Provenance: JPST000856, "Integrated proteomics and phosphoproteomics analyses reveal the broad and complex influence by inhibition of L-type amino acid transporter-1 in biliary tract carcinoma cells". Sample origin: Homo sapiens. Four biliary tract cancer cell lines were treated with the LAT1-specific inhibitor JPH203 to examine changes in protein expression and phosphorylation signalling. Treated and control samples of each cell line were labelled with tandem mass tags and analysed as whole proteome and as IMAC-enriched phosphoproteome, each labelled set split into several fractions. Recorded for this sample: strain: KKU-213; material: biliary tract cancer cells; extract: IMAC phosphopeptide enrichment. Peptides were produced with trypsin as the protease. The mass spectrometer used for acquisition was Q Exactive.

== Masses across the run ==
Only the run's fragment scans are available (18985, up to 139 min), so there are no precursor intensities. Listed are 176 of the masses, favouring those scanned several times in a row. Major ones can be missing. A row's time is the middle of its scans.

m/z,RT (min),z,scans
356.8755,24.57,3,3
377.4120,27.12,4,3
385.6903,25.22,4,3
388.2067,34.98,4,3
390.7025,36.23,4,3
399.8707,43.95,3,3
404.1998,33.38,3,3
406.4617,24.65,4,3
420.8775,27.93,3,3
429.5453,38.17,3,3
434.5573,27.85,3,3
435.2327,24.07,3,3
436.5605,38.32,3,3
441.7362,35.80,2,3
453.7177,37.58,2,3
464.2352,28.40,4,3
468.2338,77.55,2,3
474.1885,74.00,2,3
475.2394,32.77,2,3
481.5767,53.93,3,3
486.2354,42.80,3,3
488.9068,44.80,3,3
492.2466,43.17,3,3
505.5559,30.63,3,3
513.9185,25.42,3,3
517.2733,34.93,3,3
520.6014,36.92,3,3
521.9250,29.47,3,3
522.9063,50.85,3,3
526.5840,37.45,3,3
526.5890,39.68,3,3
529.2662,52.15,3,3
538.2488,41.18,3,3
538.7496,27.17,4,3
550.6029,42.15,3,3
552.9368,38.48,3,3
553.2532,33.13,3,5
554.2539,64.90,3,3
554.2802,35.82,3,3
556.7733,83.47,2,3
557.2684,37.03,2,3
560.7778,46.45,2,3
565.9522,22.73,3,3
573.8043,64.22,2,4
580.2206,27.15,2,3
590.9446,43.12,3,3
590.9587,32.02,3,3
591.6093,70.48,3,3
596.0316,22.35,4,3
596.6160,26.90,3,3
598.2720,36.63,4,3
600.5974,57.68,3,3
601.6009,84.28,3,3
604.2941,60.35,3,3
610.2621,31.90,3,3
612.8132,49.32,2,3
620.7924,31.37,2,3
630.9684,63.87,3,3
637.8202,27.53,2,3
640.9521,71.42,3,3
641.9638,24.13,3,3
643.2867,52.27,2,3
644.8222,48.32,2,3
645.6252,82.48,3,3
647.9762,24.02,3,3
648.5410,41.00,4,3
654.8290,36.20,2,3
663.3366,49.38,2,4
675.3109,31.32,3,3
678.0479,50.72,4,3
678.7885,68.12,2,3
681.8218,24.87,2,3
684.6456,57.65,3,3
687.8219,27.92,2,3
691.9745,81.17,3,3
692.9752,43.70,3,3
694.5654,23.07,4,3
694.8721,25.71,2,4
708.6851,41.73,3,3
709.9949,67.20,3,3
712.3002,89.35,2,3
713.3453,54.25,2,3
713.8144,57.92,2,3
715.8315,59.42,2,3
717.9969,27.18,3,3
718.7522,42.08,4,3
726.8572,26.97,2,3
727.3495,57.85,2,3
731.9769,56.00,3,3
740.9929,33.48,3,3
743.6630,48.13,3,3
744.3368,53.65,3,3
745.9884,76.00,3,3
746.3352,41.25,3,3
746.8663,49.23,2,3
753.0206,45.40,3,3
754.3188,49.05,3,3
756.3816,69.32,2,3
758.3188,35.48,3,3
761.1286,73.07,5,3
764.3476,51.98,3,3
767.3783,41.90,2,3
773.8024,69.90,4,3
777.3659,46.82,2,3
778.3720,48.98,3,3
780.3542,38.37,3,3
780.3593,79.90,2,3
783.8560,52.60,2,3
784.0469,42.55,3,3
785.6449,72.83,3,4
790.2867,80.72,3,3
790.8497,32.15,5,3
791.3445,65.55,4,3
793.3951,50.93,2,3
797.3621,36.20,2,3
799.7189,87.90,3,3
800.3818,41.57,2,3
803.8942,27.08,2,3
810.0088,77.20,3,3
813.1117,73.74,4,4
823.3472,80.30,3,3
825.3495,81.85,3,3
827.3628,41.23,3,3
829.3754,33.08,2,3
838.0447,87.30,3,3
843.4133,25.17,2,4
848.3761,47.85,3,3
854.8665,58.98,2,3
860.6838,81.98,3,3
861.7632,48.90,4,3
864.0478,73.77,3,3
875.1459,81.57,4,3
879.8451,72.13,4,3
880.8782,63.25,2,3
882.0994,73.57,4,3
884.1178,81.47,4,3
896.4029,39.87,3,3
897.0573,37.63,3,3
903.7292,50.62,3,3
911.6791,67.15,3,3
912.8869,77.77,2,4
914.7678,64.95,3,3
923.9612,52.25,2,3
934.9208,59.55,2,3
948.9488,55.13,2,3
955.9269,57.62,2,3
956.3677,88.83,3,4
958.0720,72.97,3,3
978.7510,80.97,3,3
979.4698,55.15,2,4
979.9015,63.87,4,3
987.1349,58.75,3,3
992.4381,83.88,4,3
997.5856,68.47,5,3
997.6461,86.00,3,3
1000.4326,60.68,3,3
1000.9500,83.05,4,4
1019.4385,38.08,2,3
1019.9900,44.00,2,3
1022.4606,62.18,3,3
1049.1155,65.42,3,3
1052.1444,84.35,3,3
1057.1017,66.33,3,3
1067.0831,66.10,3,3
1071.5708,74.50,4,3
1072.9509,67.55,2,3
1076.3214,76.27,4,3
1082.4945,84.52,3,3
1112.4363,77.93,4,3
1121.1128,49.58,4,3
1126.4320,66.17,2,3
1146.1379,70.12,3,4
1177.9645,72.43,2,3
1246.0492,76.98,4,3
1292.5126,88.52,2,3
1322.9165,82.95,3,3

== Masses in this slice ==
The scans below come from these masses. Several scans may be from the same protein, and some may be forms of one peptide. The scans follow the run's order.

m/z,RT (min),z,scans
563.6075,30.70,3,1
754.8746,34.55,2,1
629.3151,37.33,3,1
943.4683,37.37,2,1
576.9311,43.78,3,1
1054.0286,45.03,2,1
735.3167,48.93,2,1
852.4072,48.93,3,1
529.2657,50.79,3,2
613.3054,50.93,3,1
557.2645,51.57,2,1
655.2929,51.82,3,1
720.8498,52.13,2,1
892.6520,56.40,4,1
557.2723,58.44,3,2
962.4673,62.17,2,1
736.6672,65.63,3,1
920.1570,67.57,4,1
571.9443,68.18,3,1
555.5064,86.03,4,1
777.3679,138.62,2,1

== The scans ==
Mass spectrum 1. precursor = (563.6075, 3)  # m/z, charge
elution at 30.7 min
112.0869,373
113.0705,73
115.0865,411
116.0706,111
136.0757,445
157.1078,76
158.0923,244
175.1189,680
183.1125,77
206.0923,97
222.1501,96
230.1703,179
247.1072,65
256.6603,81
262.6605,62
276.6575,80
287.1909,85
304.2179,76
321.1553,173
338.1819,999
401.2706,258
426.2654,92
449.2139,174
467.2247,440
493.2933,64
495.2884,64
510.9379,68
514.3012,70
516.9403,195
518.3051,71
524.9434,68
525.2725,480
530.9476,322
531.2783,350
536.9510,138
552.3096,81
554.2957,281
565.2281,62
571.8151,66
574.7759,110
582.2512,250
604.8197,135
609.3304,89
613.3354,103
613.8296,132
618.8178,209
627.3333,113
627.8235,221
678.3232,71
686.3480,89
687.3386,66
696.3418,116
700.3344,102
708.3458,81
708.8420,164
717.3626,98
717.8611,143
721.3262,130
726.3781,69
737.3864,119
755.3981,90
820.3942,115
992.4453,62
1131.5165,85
Likeliest peptide: (tmt)-GRS(ph)GGQVRDEYR
Conf.: 99%
Source protein: Nuclear cap-binding protein subunit 2 (NCBP2, P52298)
Assignments: y1 +R = 175.1189; y2 +Y = 338.1819; y3 +E = 467.2247; y4 +D = 582.2512; b1 +(tmt)-G = 287.1909; b2^2 +R = 222.1501; y1-H2O = 157.1078; y1-NH3 = 158.0923; y2-NH3 = 321.1553; y3-H2O = 449.2139; y4-NH3 = 565.2281; y5-NH3 = 721.3262; y6-NH3 = 820.3942; y10-H3PO4^2 = 574.7759; b2-NH3 = 426.2654; b3-H3PO4^2 = 256.6603; b10-H3PO4^2 = 627.3333; precursor-H3PO4^3 = 530.9476; imm R-NH3 = 112.0869; imm Y = 136.0757; tag ion = 230.1703; precursor-H3PO4^3 iso1 = 531.2783

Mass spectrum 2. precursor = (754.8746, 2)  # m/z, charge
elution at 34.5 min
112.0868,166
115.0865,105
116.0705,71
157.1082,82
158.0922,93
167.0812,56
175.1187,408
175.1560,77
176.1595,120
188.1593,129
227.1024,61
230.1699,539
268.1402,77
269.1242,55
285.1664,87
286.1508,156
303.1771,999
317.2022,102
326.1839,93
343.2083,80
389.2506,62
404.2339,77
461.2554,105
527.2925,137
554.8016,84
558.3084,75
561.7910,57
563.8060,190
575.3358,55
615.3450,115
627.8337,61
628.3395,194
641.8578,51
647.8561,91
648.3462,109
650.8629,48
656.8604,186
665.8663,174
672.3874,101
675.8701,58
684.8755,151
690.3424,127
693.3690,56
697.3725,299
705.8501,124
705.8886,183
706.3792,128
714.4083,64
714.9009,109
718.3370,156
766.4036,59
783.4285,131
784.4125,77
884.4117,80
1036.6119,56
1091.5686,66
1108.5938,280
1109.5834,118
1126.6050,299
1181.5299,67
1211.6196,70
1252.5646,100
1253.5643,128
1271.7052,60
Likeliest peptide: (tmt)-SSGPRS(ph)PLDQR
Conf.: 99%
Source protein: Chromodomain-helicase-DNA-binding protein 1 (CHD1, O14646)
Assignments: y1 +R = 175.1187; y2 +Q = 303.1771; y5 +PLD = 628.3395; b1 +(tmt)-S = 317.2022; b2 +S = 404.2339; b3 +G = 461.2554; b4 +P = 558.3084; b5 +R = 714.4083; y1-H2O = 157.1082; y1-NH3 = 158.0922; y2-H2O = 285.1664; y2-NH3 = 286.1508; b6-H3PO4 = 783.4285; b9-H3PO4 = 1108.5938; b9-H3PO4^2 = 554.8016; precursor-H3PO4^2 = 705.8886; imm R-NH3 = 112.0868; tag ion = 230.1699

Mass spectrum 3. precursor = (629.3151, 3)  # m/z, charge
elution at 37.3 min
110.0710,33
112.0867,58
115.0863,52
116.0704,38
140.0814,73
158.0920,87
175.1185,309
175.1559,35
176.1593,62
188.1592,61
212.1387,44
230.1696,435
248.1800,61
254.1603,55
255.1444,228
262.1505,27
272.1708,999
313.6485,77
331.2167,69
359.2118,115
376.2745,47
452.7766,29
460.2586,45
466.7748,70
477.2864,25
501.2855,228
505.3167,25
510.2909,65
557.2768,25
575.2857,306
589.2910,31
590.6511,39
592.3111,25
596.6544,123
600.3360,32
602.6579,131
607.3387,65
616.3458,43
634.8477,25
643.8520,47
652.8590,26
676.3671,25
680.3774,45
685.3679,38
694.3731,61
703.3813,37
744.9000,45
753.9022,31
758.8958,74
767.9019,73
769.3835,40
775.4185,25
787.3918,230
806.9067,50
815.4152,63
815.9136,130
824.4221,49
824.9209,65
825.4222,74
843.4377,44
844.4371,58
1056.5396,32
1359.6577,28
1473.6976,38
Likeliest peptide: (tmt)-ETDK(tmt)S(ph)PTSTEPR
Conf.: 99%
Source protein: Centriole, cilia and spindle-associated protein (CCSAP, Q6IQ19)
Assignments: y1 +R = 175.1185; y2 +P = 272.1708; y5 +STE = 589.2910; y7 +PT = 787.3918; b1 +(tmt)-E = 359.2118; b2 +T = 460.2586; b3 +D = 575.2857; b4^2 +K(tmt) = 466.7748; y1-NH3 = 158.0920; y2-H2O = 254.1603; y2-NH3 = 255.1444; y7-H2O = 769.3835; y9-H3PO4^2 = 607.3387; b3-H2O = 557.2768; b5-H3PO4^2 = 501.2855; b7-H3PO4^2 = 600.3360; b8-H3PO4^2 = 643.8520; b9-H3PO4^2 = 694.3731; b10-H3PO4^2 = 758.8958; a1 = 331.2167; precursor-H3PO4^3 = 596.6544; imm R-NH3 = 112.0867; tag ion = 230.1696

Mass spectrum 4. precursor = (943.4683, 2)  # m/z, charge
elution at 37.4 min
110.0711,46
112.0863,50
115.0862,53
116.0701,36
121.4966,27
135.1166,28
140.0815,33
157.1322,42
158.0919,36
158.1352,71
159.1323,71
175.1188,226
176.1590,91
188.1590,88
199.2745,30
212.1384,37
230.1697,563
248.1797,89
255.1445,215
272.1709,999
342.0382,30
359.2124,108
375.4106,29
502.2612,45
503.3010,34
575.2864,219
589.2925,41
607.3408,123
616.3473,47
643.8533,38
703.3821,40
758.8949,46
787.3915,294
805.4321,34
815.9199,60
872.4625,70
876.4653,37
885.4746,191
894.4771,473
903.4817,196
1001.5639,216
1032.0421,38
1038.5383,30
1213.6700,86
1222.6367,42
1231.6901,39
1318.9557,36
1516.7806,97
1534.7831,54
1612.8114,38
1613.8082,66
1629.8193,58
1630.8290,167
The same neutral mass as scan 3, at another charge and at about the same time. Recurring here: scan 3's b1, b3, y1, y2, y5 and y7.
Likeliest peptide: (tmt)-ETDK(tmt)S(ph)PTSTEPR
Conf.: 99%
Source protein: Centriole, cilia and spindle-associated protein (CCSAP, Q6IQ19)
Assignments: y1 +R = 175.1188; y2 +P = 272.1709; y4 +TE = 502.2612; y5 +S = 589.2925; y7 +PT = 787.3915; b1 +(tmt)-E = 359.2124; b3 +TD = 575.2864; y1-NH3 = 158.0919; y2-NH3 = 255.1445; y9-H3PO4 = 1213.6700; y9-H3PO4^2 = 607.3408; b5-H3PO4 = 1001.5639; b8-H3PO4^2 = 643.8533; b10-H3PO4 = 1516.7806; b10-H3PO4^2 = 758.8949; precursor-H3PO4^2 = 894.4771; imm R-NH3 = 112.0863; tag ion = 230.1697

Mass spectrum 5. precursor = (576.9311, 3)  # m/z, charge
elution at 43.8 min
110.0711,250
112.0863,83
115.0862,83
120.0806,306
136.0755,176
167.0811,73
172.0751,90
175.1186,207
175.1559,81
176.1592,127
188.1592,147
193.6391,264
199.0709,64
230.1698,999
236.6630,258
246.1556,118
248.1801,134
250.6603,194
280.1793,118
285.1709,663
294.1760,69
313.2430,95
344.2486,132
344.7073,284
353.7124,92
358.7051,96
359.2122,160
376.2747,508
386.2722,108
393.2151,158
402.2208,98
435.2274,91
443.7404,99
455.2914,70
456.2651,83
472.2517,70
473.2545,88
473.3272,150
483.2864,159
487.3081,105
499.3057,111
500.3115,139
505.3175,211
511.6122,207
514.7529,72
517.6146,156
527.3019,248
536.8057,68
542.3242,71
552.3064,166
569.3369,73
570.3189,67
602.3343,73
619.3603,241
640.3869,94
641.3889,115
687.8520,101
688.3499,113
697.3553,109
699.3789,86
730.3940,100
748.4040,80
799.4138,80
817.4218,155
Likeliest peptide: (tmt)-RNS(ph)FS(ph)ENEK(tmt)
Conf.: 99%
Source protein: Pre-mRNA-splicing factor CWC22 homolog (CWC22, Q9HCG8)
Assignments: y1 +K(tmt) = 376.2747; y2 +E = 505.3175; y3 +N = 619.3603; y4 +E = 748.4040; b1 +(tmt)-R = 386.2722; b1^2 = 193.6391; b2 +N = 500.3115; b2^2 = 250.6603; y2-H2O = 487.3081; y3-NH3 = 602.3343; y4-H2O = 730.3940; y5-H3PO4 = 817.4218; b2-NH3 = 483.2864; b3-H3PO4 = 569.3369; b3-H3PO4^2 = 285.1709; b4-H3PO4^2 = 358.7051; imm R-NH3 = 112.0863; imm F = 120.0806; tag ion = 230.1698

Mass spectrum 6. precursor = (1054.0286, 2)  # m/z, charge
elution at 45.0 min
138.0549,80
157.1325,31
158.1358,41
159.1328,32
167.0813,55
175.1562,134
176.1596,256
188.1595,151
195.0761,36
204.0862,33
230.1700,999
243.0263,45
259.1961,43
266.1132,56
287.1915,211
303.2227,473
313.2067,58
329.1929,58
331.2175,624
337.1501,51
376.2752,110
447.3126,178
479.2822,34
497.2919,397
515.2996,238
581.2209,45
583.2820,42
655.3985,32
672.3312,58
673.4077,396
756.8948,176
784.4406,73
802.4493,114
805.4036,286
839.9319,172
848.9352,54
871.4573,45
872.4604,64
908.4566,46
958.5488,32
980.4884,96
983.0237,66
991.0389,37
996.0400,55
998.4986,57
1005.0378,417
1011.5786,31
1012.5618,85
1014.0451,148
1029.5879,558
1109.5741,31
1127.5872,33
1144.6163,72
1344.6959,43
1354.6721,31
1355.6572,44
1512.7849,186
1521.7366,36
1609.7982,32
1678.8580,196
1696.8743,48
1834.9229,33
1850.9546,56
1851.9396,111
Likeliest peptide: (tmt)-TPS(ph)PAAEDAREPEAK(tmt)
Conf.: 98%
Source protein: Symplekin (SYMPK, Q92797)
Assignments: y1 +K(tmt) = 376.2752; y2 +A = 447.3126; y4 +PE = 673.4077; y5 +E = 802.4493; y6 +R = 958.5488; y7 +A = 1029.5879; y7^2 = 515.2996; y8 +D = 1144.6163; y10 +AE = 1344.6959; y12 +PA = 1512.7849; y12^2 = 756.8948; b1 +(tmt)-T = 331.2175; y4-H2O = 655.3985; y5-H2O = 784.4406; y7-H2O = 1011.5786; y7-NH3 = 1012.5618; y8-NH3 = 1127.5872; y14-H3PO4 = 1678.8580; y14-H3PO4^2 = 839.9319; b3-H3PO4 = 497.2919; b8-H3PO4 = 980.4884; a1 = 303.2227; precursor-H3PO4^2 = 1005.0378; tag ion = 230.1700

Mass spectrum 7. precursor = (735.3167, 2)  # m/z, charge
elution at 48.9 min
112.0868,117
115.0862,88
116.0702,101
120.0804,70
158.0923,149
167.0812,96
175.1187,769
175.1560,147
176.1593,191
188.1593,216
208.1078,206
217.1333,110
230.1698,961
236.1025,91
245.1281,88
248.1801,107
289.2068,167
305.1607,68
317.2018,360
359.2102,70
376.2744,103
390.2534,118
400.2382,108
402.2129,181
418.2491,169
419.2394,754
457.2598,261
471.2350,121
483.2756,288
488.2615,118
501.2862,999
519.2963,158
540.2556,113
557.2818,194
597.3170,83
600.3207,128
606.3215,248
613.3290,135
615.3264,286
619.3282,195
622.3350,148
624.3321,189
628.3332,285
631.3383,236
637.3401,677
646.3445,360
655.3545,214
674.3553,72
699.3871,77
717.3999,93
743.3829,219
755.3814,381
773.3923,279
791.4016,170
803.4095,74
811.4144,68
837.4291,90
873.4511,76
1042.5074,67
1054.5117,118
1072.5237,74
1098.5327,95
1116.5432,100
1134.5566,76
Likeliest peptide: (tmt)-STT(ph)PTSS(ph)PFR
Conf.: 50%
Other candidates: (tmt)-STTPTS(ph)S(ph)PFR (confidence 35%); (tmt)-STTPT(ph)SS(ph)PFR (confidence 10%)
The site of the modification is ambiguous.
Source protein: Protein PRRC2C (PRRC2C, Q9Y520)
Assignments under the best match: y1 +R = 175.1187; y3 +PF = 419.2394; b1 +(tmt)-S = 317.2018; b2 +T = 418.2491; y1-NH3 = 158.0923; y2-NH3 = 305.1607; y3-NH3 = 402.2129; y4-H3PO4 = 488.2615; y7-H3PO4 = 773.3923; b2-H2O = 400.2382; b3-H3PO4 = 501.2862; b5-H3PO4 = 699.3871; a1 = 289.2068; a2 = 390.2534; imm R-NH3 = 112.0868; imm F = 120.0804; tag ion = 230.1698

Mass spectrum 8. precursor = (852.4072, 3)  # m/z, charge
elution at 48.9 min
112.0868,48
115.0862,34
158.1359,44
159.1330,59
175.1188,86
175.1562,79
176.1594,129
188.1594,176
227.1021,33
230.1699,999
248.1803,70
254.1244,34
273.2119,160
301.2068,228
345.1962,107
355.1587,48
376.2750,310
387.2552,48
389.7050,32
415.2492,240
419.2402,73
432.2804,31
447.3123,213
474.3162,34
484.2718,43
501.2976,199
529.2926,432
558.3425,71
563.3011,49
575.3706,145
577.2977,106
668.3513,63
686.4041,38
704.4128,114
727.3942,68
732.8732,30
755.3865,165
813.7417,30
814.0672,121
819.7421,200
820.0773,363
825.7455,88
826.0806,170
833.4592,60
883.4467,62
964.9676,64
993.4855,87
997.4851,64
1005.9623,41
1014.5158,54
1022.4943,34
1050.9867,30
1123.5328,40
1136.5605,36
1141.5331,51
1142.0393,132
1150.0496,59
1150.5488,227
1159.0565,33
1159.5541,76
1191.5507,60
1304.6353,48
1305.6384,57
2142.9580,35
Likeliest peptide: (tmt)-ANNPEQNRLS(ph)EC(cam)EEQAK(tmt)
Conf.: 99%
Source protein: Staphylococcal nuclease domain-containing protein 1 (SND1, Q7KZF4)
Assignments: y1 +K(tmt) = 376.2750; y2 +A = 447.3123; y3 +Q = 575.3706; y4 +E = 704.4128; y5 +E = 833.4592; y6 +C(cam) = 993.4855; b1 +(tmt)-A = 301.2068; b2 +N = 415.2492; b3 +N = 529.2926; b5 +PE = 755.3865; b6 +Q = 883.4467; b7 +N = 997.4851; b8^2 +R = 577.2977; y3-NH3 = 558.3425; y4-H2O = 686.4041; y8-H3PO4 = 1191.5507; y9-H3PO4 = 1304.6353; y14-H3PO4^2 = 964.9676; b8-NH3 = 1136.5605; b10-H3PO4^2 = 668.3513; b11-H3PO4^2 = 732.8732; b15-H3PO4^2 = 1005.9623; a1 = 273.2119; a2 = 387.2552; a3 = 501.2976; a5 = 727.3942; precursor-H3PO4^3 = 819.7421; internal PE = 227.1021; internal PEQ = 355.1587; imm R-NH3 = 112.0868; tag ion = 230.1699; precursor-H3PO4^3 iso1 = 820.0773; y9-H3PO4 iso1 = 1305.6384

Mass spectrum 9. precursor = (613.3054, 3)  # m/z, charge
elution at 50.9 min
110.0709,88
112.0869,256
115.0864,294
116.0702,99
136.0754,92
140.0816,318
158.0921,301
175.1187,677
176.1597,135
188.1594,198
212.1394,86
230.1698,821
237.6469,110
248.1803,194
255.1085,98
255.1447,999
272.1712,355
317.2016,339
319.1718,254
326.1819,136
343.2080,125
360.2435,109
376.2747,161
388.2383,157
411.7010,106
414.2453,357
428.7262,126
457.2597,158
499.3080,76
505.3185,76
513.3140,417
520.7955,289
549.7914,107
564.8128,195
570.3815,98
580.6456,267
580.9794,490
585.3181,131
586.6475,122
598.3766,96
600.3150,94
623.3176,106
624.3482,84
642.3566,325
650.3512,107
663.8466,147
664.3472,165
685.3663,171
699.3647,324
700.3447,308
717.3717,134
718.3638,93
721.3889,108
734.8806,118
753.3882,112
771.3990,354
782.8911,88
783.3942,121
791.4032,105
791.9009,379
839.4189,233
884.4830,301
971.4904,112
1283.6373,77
Likeliest peptide: (tmt)-SAS(ph)QDRLEEVAAPR
Conf.: 99%
Source protein: Rho GTPase-activating protein 23 (ARHGAP23, Q9P227)
Assignments: y1 +R = 175.1187; y2 +P = 272.1712; y3 +A = 343.2080; y4 +A = 414.2453; y5 +V = 513.3140; y6 +E = 642.3566; y7 +E = 771.3990; y8 +L = 884.4830; y9^2 +R = 520.7955; b1 +(tmt)-S = 317.2016; b2 +A = 388.2383; y1-NH3 = 158.0921; y2-NH3 = 255.1447; y3-NH3 = 326.1819; y6-H2O = 624.3482; y7-H2O = 753.3882; b3-H3PO4 = 457.2597; b4-H3PO4 = 585.3181; b5-H3PO4 = 700.3447; b6-H3PO4^2 = 428.7262; b8-H3PO4^2 = 549.7914; b10-H3PO4^2 = 663.8466; b11-H3PO4^2 = 699.3647; b12-H3PO4^2 = 734.8806; a2 = 360.2435; precursor-H3PO4^3 = 580.6456; imm R-NH3 = 112.0869; tag ion = 230.1698; precursor-H3PO4^3 iso1 = 580.9794; b10-H3PO4^2 iso1 = 664.3472

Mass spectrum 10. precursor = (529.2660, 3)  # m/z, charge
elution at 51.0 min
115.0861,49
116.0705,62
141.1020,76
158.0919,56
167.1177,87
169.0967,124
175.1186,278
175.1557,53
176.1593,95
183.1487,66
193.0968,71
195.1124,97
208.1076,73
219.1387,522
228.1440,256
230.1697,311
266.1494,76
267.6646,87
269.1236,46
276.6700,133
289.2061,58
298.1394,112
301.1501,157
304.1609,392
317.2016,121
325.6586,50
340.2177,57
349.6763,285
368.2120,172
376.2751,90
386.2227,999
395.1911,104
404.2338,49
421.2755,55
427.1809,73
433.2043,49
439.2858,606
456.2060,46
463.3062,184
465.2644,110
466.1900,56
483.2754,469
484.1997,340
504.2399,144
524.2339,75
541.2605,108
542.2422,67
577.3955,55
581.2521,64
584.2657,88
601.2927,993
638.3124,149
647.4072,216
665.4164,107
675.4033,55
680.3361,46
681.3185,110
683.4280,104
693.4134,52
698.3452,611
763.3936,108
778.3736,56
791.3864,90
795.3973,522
Likeliest peptide: (tmt)-SS(ph)PPLPPPAEER
Conf.: 98%
Source protein: Protein capicua homolog (CIC, Q96RK0)
Assignments: y1 +R = 175.1186; y2 +E = 304.1609; y3 +E = 433.2043; y4 +A = 504.2399; y5 +P = 601.2927; y5^2 = 301.1501; y6 +P = 698.3452; y6^2 = 349.6763; y7 +P = 795.3973; b1 +(tmt)-S = 317.2016; b2 +S(ph) = 484.1997; b3 +P = 581.2521; b5 +PL = 791.3864; y1-NH3 = 158.0919; y5-NH3 = 584.2657; y6-H2O = 680.3361; y6-NH3 = 681.3185; y7-NH3 = 778.3736; b2-H3PO4 = 386.2227; b2-H2O = 466.1900; b3-H3PO4 = 483.2754; b5-H3PO4 = 693.4134; a1 = 289.2061; a2 = 456.2060; a5 = 763.3936; internal PA-CO = 141.1020; internal PP-CO = 167.1177; internal PA = 169.0967; internal PP = 195.1124; internal PPA = 266.1494; internal PAE = 298.1394; internal PPAE = 395.1911; internal PAEE = 427.1809; internal PPAEE = 524.2339; tag ion = 230.1697

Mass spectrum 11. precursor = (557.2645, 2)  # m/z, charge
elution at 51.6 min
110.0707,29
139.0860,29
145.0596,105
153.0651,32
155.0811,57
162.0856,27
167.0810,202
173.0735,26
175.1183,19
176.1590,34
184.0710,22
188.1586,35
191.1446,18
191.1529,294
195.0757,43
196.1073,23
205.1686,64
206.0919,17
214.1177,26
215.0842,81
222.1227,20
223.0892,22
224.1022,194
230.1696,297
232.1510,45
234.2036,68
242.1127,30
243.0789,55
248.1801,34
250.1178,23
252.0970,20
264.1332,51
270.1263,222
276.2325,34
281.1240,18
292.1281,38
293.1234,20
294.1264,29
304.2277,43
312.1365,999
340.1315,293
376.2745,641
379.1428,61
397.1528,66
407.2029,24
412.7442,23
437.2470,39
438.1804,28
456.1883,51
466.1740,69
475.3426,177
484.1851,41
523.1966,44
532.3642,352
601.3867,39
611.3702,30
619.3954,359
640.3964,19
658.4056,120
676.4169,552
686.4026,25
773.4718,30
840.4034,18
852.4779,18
Likeliest peptide: (ac)-MS(ph)PGSGVK(tmt)
Conf.: 99%
Source protein: Centriole, cilia and spindle-associated protein (CCSAP, Q6IQ19)
Assignments: y1 +K(tmt) = 376.2745; y2 +V = 475.3426; y3 +G = 532.3642; y4 +S = 619.3954; y5 +G = 676.4169; y6 +P = 773.4718; y4-H2O = 601.3867; y5-H2O = 658.4056; b2-H3PO4 = 243.0789; b3-H3PO4 = 340.1315; b4-H3PO4 = 397.1528; b5-H3PO4 = 484.1851; internal GS = 145.0596; internal PG = 155.0811; internal PGS-H2O = 224.1022; internal PGS = 242.1127; tag ion = 230.1696

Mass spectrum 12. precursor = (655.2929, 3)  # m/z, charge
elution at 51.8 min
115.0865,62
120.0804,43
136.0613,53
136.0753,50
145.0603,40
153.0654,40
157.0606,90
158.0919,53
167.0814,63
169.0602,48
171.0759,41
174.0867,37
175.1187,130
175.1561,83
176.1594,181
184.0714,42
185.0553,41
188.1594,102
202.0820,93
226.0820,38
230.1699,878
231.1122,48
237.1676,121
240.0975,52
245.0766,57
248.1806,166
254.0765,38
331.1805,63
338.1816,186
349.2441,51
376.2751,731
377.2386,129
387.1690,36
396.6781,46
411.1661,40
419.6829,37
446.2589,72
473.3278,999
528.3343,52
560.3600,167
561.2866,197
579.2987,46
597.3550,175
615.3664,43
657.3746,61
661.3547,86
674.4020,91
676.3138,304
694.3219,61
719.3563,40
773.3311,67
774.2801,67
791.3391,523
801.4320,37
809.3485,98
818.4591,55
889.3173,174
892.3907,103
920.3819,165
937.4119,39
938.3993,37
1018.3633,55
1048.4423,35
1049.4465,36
Likeliest peptide: (tmt)-FS(ph)DDDEQGSNSPK(tmt)
Conf.: 99%
Source protein: Protein PRRC2C (PRRC2C, Q9Y520)
Assignments: y1 +K(tmt) = 376.2751; y2 +P = 473.3278; y2^2 = 237.1676; y3 +S = 560.3600; y4 +N = 674.4020; y6 +GS = 818.4591; b1 +(tmt)-F = 377.2386; b5 = 889.3173; b6 +E = 1018.3633; y4-NH3 = 657.3746; y6-NH3 = 801.4320; b2-H3PO4 = 446.2589; b3-H3PO4 = 561.2866; b4-H3PO4 = 676.3138; b5-H3PO4 = 791.3391; b6-H3PO4 = 920.3819; b7-H3PO4 = 1048.4423; a1 = 349.2441; internal GS = 145.0603; internal SN-CO = 174.0867; internal SN-H2O = 184.0714; internal SN = 202.0820; internal DE = 245.0766; imm F = 120.0804; tag ion = 230.1699; b7-H3PO4 iso1 = 1049.4465

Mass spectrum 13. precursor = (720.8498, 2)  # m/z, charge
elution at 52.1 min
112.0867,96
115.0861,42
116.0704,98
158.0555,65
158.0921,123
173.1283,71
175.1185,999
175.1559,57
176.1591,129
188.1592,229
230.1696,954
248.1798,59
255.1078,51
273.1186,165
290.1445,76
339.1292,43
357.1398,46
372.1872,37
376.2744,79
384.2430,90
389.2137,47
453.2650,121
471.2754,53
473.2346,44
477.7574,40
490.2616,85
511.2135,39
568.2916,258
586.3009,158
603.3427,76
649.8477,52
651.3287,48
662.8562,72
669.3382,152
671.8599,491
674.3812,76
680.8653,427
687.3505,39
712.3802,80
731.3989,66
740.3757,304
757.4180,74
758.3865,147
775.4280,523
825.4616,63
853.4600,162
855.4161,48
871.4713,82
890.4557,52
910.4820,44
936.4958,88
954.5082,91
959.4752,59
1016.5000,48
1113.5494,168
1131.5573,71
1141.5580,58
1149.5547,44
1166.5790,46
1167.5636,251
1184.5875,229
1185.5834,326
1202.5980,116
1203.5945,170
Likeliest peptide: (tmt)-PGS(ph)DTALTVDR
Conf.: 85%
Other candidates: (tmt)-PGSDT(ph)ALTVDR (confidence 10%)
The site of the modification is ambiguous.
Source protein: Transmembrane and coiled-coil domain protein 3 (TMCC3, Q9ULS5)
Assignments under the best match: y1 +R = 175.1185; y2 +D = 290.1445; y3 +V = 389.2137; y4 +T = 490.2616; y5 +L = 603.3427; y6 +A = 674.3812; y7 +T = 775.4280; y8 +D = 890.4557; b2 +(tmt)-PG = 384.2430; y1-NH3 = 158.0921; y2-NH3 = 273.1186; y3-NH3 = 372.1872; y4-NH3 = 473.2346; y7-H2O = 757.4180; y9-H3PO4 = 959.4752; y10-H3PO4 = 1016.5000; b3-H3PO4 = 453.2650; b4-H3PO4 = 568.2916; b5-H3PO4 = 669.3382; b6-H3PO4 = 740.3757; b7-H3PO4 = 853.4600; b8-H3PO4 = 954.5082; precursor-H3PO4^2 = 671.8599; imm R-NH3 = 112.0867; tag ion = 230.1696

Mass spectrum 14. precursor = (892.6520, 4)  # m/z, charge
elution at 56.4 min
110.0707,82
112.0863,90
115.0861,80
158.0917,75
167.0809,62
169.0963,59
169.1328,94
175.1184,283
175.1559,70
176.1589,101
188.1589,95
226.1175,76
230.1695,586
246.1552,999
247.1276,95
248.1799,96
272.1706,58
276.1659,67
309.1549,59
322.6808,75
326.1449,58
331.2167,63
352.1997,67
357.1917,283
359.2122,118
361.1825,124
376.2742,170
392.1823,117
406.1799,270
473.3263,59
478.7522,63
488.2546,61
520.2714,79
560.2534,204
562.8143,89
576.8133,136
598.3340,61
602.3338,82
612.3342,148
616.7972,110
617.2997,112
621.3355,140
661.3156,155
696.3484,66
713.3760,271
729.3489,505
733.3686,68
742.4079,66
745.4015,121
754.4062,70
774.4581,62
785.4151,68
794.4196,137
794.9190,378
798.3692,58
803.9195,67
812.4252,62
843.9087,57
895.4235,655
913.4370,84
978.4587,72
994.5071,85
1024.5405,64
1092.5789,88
Likeliest peptide: (tmt)-EERS(ph)PQTLAPVGEDAM(ox)K(tmt)T(ph)PS(ph)PAAEDAR
Conf.: 98%
Source protein: Symplekin (SYMPK, Q92797)
Assignments: y1 +R = 175.1184; y2 +A = 246.1552; y3 +D = 361.1825; y7 = 729.3489; b1 +(tmt)-E = 359.2122; b2 +E = 488.2546; b3^2 +R = 322.6808; b4^2 +S(ph) = 406.1799; b9^2 = 661.3156; y1-NH3 = 158.0917; y8-H3PO4 = 798.3692; y9-H3PO4 = 895.4235; b4-H3PO4 = 713.3760; b4-H3PO4^2 = 357.1917; b7-H3PO4^2 = 520.2714; b7-H2O^2 = 560.2534; b8-H3PO4^2 = 576.8133; b8-H2O^2 = 616.7972; b9-H3PO4^2 = 612.3342; a1 = 331.2167; internal AP = 169.0963; internal PQ = 226.1175; imm R-NH3 = 112.0863; tag ion = 230.1695; b8-H2O^2 iso1 = 617.2997

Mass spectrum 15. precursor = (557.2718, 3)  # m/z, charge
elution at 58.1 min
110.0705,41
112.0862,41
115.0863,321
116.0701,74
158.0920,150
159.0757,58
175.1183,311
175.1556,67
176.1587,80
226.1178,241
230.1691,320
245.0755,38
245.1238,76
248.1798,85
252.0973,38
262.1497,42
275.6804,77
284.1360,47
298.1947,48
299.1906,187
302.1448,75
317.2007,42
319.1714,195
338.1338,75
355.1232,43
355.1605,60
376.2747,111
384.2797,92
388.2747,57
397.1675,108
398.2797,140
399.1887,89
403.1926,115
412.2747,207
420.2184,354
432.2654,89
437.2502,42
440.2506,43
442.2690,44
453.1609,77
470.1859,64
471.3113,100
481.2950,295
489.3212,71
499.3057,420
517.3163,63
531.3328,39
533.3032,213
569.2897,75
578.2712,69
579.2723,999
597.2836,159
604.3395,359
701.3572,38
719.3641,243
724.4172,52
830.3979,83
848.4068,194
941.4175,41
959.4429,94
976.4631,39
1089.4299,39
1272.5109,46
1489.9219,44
Likeliest peptide: (tmt)-S(ph)LSPQEDALTGSR
Conf.: 90%
Other candidates: (tmt)-SLS(ph)PQEDALTGSR (confidence 10%)
The site of the modification is ambiguous.
Source protein: Molybdenum cofactor sulfurase (MOCOS, Q96EN8)
Assignments under the best match: y1 +R = 175.1183; y2 +S = 262.1497; y3 +G = 319.1714; y4 +T = 420.2184; y5 +L = 533.3032; y6 +A = 604.3395; y7 +D = 719.3641; y8 +E = 848.4068; y9 +Q = 976.4631; b1 +(tmt)-S(ph) = 397.1675; b3 +LS = 597.2836; y1-NH3 = 158.0920; y2-NH3 = 245.1238; y3-NH3 = 302.1448; y4-NH3 = 403.1926; y7-H2O = 701.3572; y8-H2O = 830.3979; y9-NH3 = 959.4429; b2-H3PO4 = 412.2747; b3-H3PO4 = 499.3057; b3-H2O = 579.2723; b5-H3PO4 = 724.4172; a3 = 569.2897; internal TG = 159.0757; internal PQ = 226.1178; internal ED = 245.0755; internal PQE = 355.1605; internal PQED = 470.1859; imm R-NH3 = 112.0862; tag ion = 230.1691

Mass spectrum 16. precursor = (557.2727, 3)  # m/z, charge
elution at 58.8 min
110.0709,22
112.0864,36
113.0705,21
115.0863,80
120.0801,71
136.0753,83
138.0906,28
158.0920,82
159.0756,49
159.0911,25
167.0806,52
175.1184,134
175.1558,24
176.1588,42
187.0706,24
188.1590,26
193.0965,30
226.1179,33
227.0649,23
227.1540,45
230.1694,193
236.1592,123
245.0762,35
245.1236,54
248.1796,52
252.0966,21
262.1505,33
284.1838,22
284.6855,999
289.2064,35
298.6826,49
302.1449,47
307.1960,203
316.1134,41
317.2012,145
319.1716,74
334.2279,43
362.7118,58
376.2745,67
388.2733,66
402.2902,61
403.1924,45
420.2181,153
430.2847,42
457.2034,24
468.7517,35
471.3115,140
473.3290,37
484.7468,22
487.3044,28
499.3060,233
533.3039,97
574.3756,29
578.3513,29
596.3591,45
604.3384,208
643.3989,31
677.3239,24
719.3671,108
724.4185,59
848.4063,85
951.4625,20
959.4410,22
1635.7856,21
Same precursor as scan 15. A modification may sit on another residue here, which would move the fragments between the two sites. Recurring here: that scan's y1, y2, y3, y4, y5, y6, y7 and y8.
Likeliest peptide: (tmt)-SLS(ph)PQEDALTGSR
Conf.: 99%
Source protein: Molybdenum cofactor sulfurase (MOCOS, Q96EN8)
Assignments: y1 +R = 175.1184; y2 +S = 262.1505; y3 +G = 319.1716; y4 +T = 420.2181; y5 +L = 533.3039; y6 +A = 604.3384; y7 +D = 719.3671; y8 +E = 848.4063; b1 +(tmt)-S = 317.2012; b2 +L = 430.2847; y1-NH3 = 158.0920; y2-NH3 = 245.1236; y3-NH3 = 302.1449; y4-NH3 = 403.1924; y9-NH3 = 959.4410; b3-H3PO4 = 499.3060; b4-H3PO4 = 596.3591; b5-H3PO4 = 724.4185; a1 = 289.2064; a2 = 402.2902; internal EDA = 316.1134; imm R-NH3 = 112.0864; tag ion = 230.1694

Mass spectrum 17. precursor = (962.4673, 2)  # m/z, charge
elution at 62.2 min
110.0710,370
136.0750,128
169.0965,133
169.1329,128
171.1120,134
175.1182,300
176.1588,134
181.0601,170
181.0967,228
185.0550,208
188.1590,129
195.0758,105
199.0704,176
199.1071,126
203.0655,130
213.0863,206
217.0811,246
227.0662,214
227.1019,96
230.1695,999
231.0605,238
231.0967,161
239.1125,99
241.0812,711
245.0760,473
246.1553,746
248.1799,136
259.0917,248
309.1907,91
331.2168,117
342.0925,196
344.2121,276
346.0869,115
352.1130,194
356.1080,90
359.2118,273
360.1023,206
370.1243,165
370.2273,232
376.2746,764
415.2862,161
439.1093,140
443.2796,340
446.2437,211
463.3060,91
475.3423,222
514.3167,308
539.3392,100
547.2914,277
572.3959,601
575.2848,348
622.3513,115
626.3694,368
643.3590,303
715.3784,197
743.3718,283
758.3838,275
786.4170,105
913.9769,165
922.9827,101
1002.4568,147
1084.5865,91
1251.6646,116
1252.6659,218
Likeliest peptide: (tmt)-ESEPAPAS(ph)VTALTDAR
Conf.: 60%
Other candidates: (tmt)-ESEPAPASVT(ph)ALTDAR (confidence 15%); (tmt)-ESEPAPASVTALT(ph)DAR (confidence 10%)
The site of the modification is ambiguous.
Source protein: Heat shock factor protein 1 (HSF1, Q00613)
Assignments under the best match: y1 +R = 175.1182; y2 +A = 246.1553; b1 +(tmt)-E = 359.2118; b2 +S = 446.2437; b3 +E = 575.2848; b5 +PA = 743.3718; a1 = 331.2168; a3 = 547.2914; a5 = 715.3784; tag ion = 230.1695

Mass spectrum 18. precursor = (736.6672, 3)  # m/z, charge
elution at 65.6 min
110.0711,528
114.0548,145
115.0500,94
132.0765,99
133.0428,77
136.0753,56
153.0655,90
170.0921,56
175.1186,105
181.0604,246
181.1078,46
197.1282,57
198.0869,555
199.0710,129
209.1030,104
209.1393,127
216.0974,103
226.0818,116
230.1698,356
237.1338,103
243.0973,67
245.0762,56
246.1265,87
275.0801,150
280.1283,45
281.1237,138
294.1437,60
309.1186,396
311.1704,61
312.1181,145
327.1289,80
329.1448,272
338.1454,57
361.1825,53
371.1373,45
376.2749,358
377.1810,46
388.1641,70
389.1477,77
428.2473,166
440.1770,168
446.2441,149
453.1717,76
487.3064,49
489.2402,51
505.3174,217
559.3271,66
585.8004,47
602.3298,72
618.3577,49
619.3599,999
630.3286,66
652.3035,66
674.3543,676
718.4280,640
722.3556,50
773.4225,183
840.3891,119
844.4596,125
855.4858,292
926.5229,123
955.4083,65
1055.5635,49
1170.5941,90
Likeliest peptide: (ac)-AES(ph)QLNC(cam)LDEAHVNEK(tmt)
Conf.: 99%
Source protein: Protein FAM83F (FAM83F, Q8NEG4)
Assignments: y1 +K(tmt) = 376.2749; y2 +E = 505.3174; y3 +N = 619.3599; y4 +V = 718.4280; y5 +H = 855.4858; y5^2 = 428.2473; y6 +A = 926.5229; y7 +E = 1055.5635; y8 +D = 1170.5941; y8^2 = 585.8004; y10^2 +C(cam)L = 722.3556; b1 +(ac)-A = 114.0548; b2 +E = 243.0973; y2-H2O = 487.3064; y3-NH3 = 602.3298; b3-H3PO4 = 312.1181; b4-H3PO4 = 440.1770; internal AH-CO = 181.1078; internal AH = 209.1030; internal HV-CO = 209.1393; internal HV = 237.1338; internal DE = 245.0762; internal NC(cam) = 275.0801; internal EAH = 338.1454; internal LNC(cam) = 388.1641; internal C(cam)LD = 389.1477; internal DEAH = 453.1717; imm H = 110.0711; imm C(cam) = 133.0428; tag ion = 230.1698

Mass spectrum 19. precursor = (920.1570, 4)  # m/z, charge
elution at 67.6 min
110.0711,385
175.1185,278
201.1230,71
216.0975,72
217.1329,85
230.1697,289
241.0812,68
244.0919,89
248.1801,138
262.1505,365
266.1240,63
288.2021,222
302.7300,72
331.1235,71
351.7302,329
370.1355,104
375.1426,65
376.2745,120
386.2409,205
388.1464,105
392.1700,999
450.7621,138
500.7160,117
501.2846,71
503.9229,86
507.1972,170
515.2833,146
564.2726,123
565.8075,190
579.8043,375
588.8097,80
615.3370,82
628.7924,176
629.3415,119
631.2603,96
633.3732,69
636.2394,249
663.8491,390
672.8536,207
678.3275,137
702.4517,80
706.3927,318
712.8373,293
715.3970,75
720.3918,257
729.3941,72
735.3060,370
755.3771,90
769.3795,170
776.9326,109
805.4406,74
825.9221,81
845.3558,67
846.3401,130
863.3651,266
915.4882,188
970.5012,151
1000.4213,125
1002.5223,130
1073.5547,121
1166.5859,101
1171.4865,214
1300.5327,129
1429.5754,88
Likeliest peptide: (tmt)-K(tmt)DS(ph)EEEVS(ph)LLGSQDIEEGNHQVEDGC(cam)R
Conf.: 70%
Other candidates: (tmt)-K(tmt)DS(ph)EEEVSLLGS(ph)QDIEEGNHQVEDGC(cam)R (confidence 25%)
The site of the modification is ambiguous.
Source protein: V-type proton ATPase 116 kDa subunit a 2 (ATP6V0A2, Q9Y487)
Assignments under the best match: y1 +R = 175.1185; y3 +GC(cam) = 392.1700; y4 +D = 507.1972; y5 +E = 636.2394; y6 +V = 735.3060; y7 +Q = 863.3651; y8 +H = 1000.4213; y8^2 = 500.7160; y10 +GN = 1171.4865; y11 +E = 1300.5327; y12 +E = 1429.5754; b2 +(tmt)-K(tmt)D = 702.4517; b2^2 = 351.7302; b5^2 +S(ph)EE = 564.2726; b6^2 +E = 628.7924; b7^2 +V = 678.3275; y3-NH3 = 375.1426; y7-H2O = 845.3558; y7-NH3 = 846.3401; b3-H3PO4^2 = 386.2409; b4-H3PO4^2 = 450.7621; b5-H3PO4^2 = 515.2833; b6-H3PO4^2 = 579.8043; b7-H3PO4^2 = 629.3415; b8-H3PO4^2 = 712.8373; b9-H3PO4^2 = 769.3795; b10-H3PO4^2 = 825.9221; internal SQ = 216.0975; internal QD = 244.0919; internal HQ = 266.1240; internal SQD = 331.1235; internal GSQD = 388.1464; imm H = 110.0711; tag ion = 230.1697

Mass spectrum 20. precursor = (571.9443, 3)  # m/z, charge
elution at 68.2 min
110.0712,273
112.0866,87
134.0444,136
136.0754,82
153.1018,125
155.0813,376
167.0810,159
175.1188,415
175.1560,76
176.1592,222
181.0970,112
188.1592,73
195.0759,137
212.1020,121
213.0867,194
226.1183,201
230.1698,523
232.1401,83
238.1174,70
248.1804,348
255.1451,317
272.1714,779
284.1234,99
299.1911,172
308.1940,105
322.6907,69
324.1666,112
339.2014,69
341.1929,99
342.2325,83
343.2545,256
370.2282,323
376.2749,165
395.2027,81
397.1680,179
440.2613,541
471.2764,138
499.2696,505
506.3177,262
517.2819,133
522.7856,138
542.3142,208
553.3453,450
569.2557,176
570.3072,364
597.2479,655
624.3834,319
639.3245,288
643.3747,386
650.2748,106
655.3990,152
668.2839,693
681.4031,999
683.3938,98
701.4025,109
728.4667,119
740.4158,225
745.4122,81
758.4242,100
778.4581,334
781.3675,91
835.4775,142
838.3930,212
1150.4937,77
Likeliest peptide: (tmt)-S(ph)AEALGPGALVS(ph)PR
Conf.: 99%
Source protein: Rho GTPase-activating protein 23 (ARHGAP23, Q9P227)
Assignments: y1 +R = 175.1188; y2 +P = 272.1714; b1 +(tmt)-S(ph) = 397.1680; b3 +AE = 597.2479; b4 +A = 668.2839; b5 +L = 781.3675; b6 +G = 838.3930; y2-NH3 = 255.1451; y3-H3PO4 = 341.1929; y4-H3PO4 = 440.2613; y5-H3PO4 = 553.3453; y6-H3PO4 = 624.3834; y7-H3PO4 = 681.4031; y8-H3PO4 = 778.4581; y9-H3PO4 = 835.4775; b2-H3PO4 = 370.2282; b3-H3PO4 = 499.2696; b4-H3PO4 = 570.3072; b4-H2O = 650.2748; b5-H3PO4 = 683.3938; b6-H3PO4 = 740.4158; a3 = 569.2557; internal GP = 155.0813; internal GPG = 212.1020; internal PGA = 226.1183; internal ALGP = 339.2014; imm R-NH3 = 112.0866; tag ion = 230.1698

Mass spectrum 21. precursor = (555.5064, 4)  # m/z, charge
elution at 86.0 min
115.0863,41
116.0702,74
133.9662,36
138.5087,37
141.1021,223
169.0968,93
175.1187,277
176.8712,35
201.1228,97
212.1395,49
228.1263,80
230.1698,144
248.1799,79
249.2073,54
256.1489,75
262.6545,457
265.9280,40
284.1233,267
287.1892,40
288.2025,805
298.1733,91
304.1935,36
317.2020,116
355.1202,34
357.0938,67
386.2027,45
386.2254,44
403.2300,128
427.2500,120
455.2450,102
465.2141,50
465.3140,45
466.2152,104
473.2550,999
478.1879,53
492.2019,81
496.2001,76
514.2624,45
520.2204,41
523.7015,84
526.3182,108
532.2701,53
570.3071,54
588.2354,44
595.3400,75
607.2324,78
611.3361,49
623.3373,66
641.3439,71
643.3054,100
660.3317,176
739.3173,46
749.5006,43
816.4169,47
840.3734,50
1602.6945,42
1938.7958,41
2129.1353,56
Likeliest peptide: unassigned

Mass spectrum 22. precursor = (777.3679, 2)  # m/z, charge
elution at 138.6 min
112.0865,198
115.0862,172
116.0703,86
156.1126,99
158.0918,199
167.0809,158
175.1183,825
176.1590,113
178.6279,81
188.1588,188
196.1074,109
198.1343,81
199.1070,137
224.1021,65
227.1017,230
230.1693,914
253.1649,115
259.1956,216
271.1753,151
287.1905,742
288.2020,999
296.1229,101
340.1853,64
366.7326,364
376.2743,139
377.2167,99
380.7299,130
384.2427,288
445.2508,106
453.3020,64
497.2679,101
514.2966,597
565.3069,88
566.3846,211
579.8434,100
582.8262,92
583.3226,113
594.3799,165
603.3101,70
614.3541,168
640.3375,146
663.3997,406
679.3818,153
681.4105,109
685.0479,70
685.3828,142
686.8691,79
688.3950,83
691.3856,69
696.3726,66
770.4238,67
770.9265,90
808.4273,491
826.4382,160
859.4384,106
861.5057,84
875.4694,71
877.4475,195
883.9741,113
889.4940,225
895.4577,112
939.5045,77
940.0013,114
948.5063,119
Likeliest peptide: no reliable match

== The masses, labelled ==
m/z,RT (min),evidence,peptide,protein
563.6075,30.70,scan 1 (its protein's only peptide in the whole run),(tmt)-GRS(ph)GGQVRDEYR,NCBP2 (rests on one peptide)
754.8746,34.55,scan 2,(tmt)-SSGPRS(ph)PLDQR,CHD1
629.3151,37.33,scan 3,(tmt)-ETDK(tmt)S(ph)PTSTEPR,CCSAP
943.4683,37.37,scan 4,(tmt)-ETDK(tmt)S(ph)PTSTEPR,CCSAP
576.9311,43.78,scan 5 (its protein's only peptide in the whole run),(tmt)-RNS(ph)FS(ph)ENEK(tmt),CWC22 (rests on one peptide)
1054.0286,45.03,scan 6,(tmt)-TPS(ph)PAAEDAREPEAK(tmt),SYMPK
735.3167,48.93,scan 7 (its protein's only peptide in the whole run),(tmt)-STT(ph)PTSS(ph)PFR (site uncertain),PRRC2C (rests on one peptide)
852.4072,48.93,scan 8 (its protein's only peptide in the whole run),(tmt)-ANNPEQNRLS(ph)EC(cam)EEQAK(tmt),SND1 (rests on one peptide)
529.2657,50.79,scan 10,(tmt)-SS(ph)PPLPPPAEER,CIC
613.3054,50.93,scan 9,(tmt)-SAS(ph)QDRLEEVAAPR,ARHGAP23
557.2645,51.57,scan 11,(ac)-MS(ph)PGSGVK(tmt),CCSAP
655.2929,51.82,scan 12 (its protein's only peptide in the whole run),(tmt)-FS(ph)DDDEQGSNSPK(tmt),PRRC2C (rests on one peptide)
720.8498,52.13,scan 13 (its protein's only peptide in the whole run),(tmt)-PGS(ph)DTALTVDR (site uncertain),TMCC3 (rests on one peptide)
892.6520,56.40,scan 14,(tmt)-EERS(ph)PQTLAPVGEDAM(ox)K(tmt)T(ph)PS(ph)PAAEDAR,SYMPK
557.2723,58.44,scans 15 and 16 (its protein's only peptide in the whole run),(tmt)-SLS(ph)PQEDALTGSR,MOCOS (rests on one peptide)
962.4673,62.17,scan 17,(tmt)-ESEPAPAS(ph)VTALTDAR (site uncertain),HSF1
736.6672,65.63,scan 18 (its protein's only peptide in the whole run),(ac)-AES(ph)QLNC(cam)LDEAHVNEK(tmt),FAM83F (rests on one peptide)
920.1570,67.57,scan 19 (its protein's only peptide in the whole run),(tmt)-K(tmt)DS(ph)EEEVS(ph)LLGSQDIEEGNHQVEDGC(cam)R (site uncertain),ATP6V0A2 (rests on one peptide)
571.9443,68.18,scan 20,(tmt)-S(ph)AEALGPGALVS(ph)PR,ARHGAP23
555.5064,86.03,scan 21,no label,-
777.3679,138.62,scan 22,no label,-

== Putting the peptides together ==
- Scans 3, 4 and 11: 2 peptides of Centriole, cilia and spindle-associated protein (CCSAP, Q6IQ19). These scans cover residues 1-8 and 141-152 of its 270 residues.
- Scans 6 and 14: 2 peptides of Symplekin (SYMPK, Q92797). These scans cover residues 1240-1271 of its 1274 residues.
- Scans 7 and 12: 2 peptides of Protein PRRC2C (PRRC2C, Q9Y520). These scans cover residues 334-346 and 2680-2689 of its 2896 residues.
- Scans 9 and 20: 2 peptides of Rho GTPase-activating protein 23 (ARHGAP23, Q9P227). These scans cover residues 314-327 and 361-374 of its 1491 residues.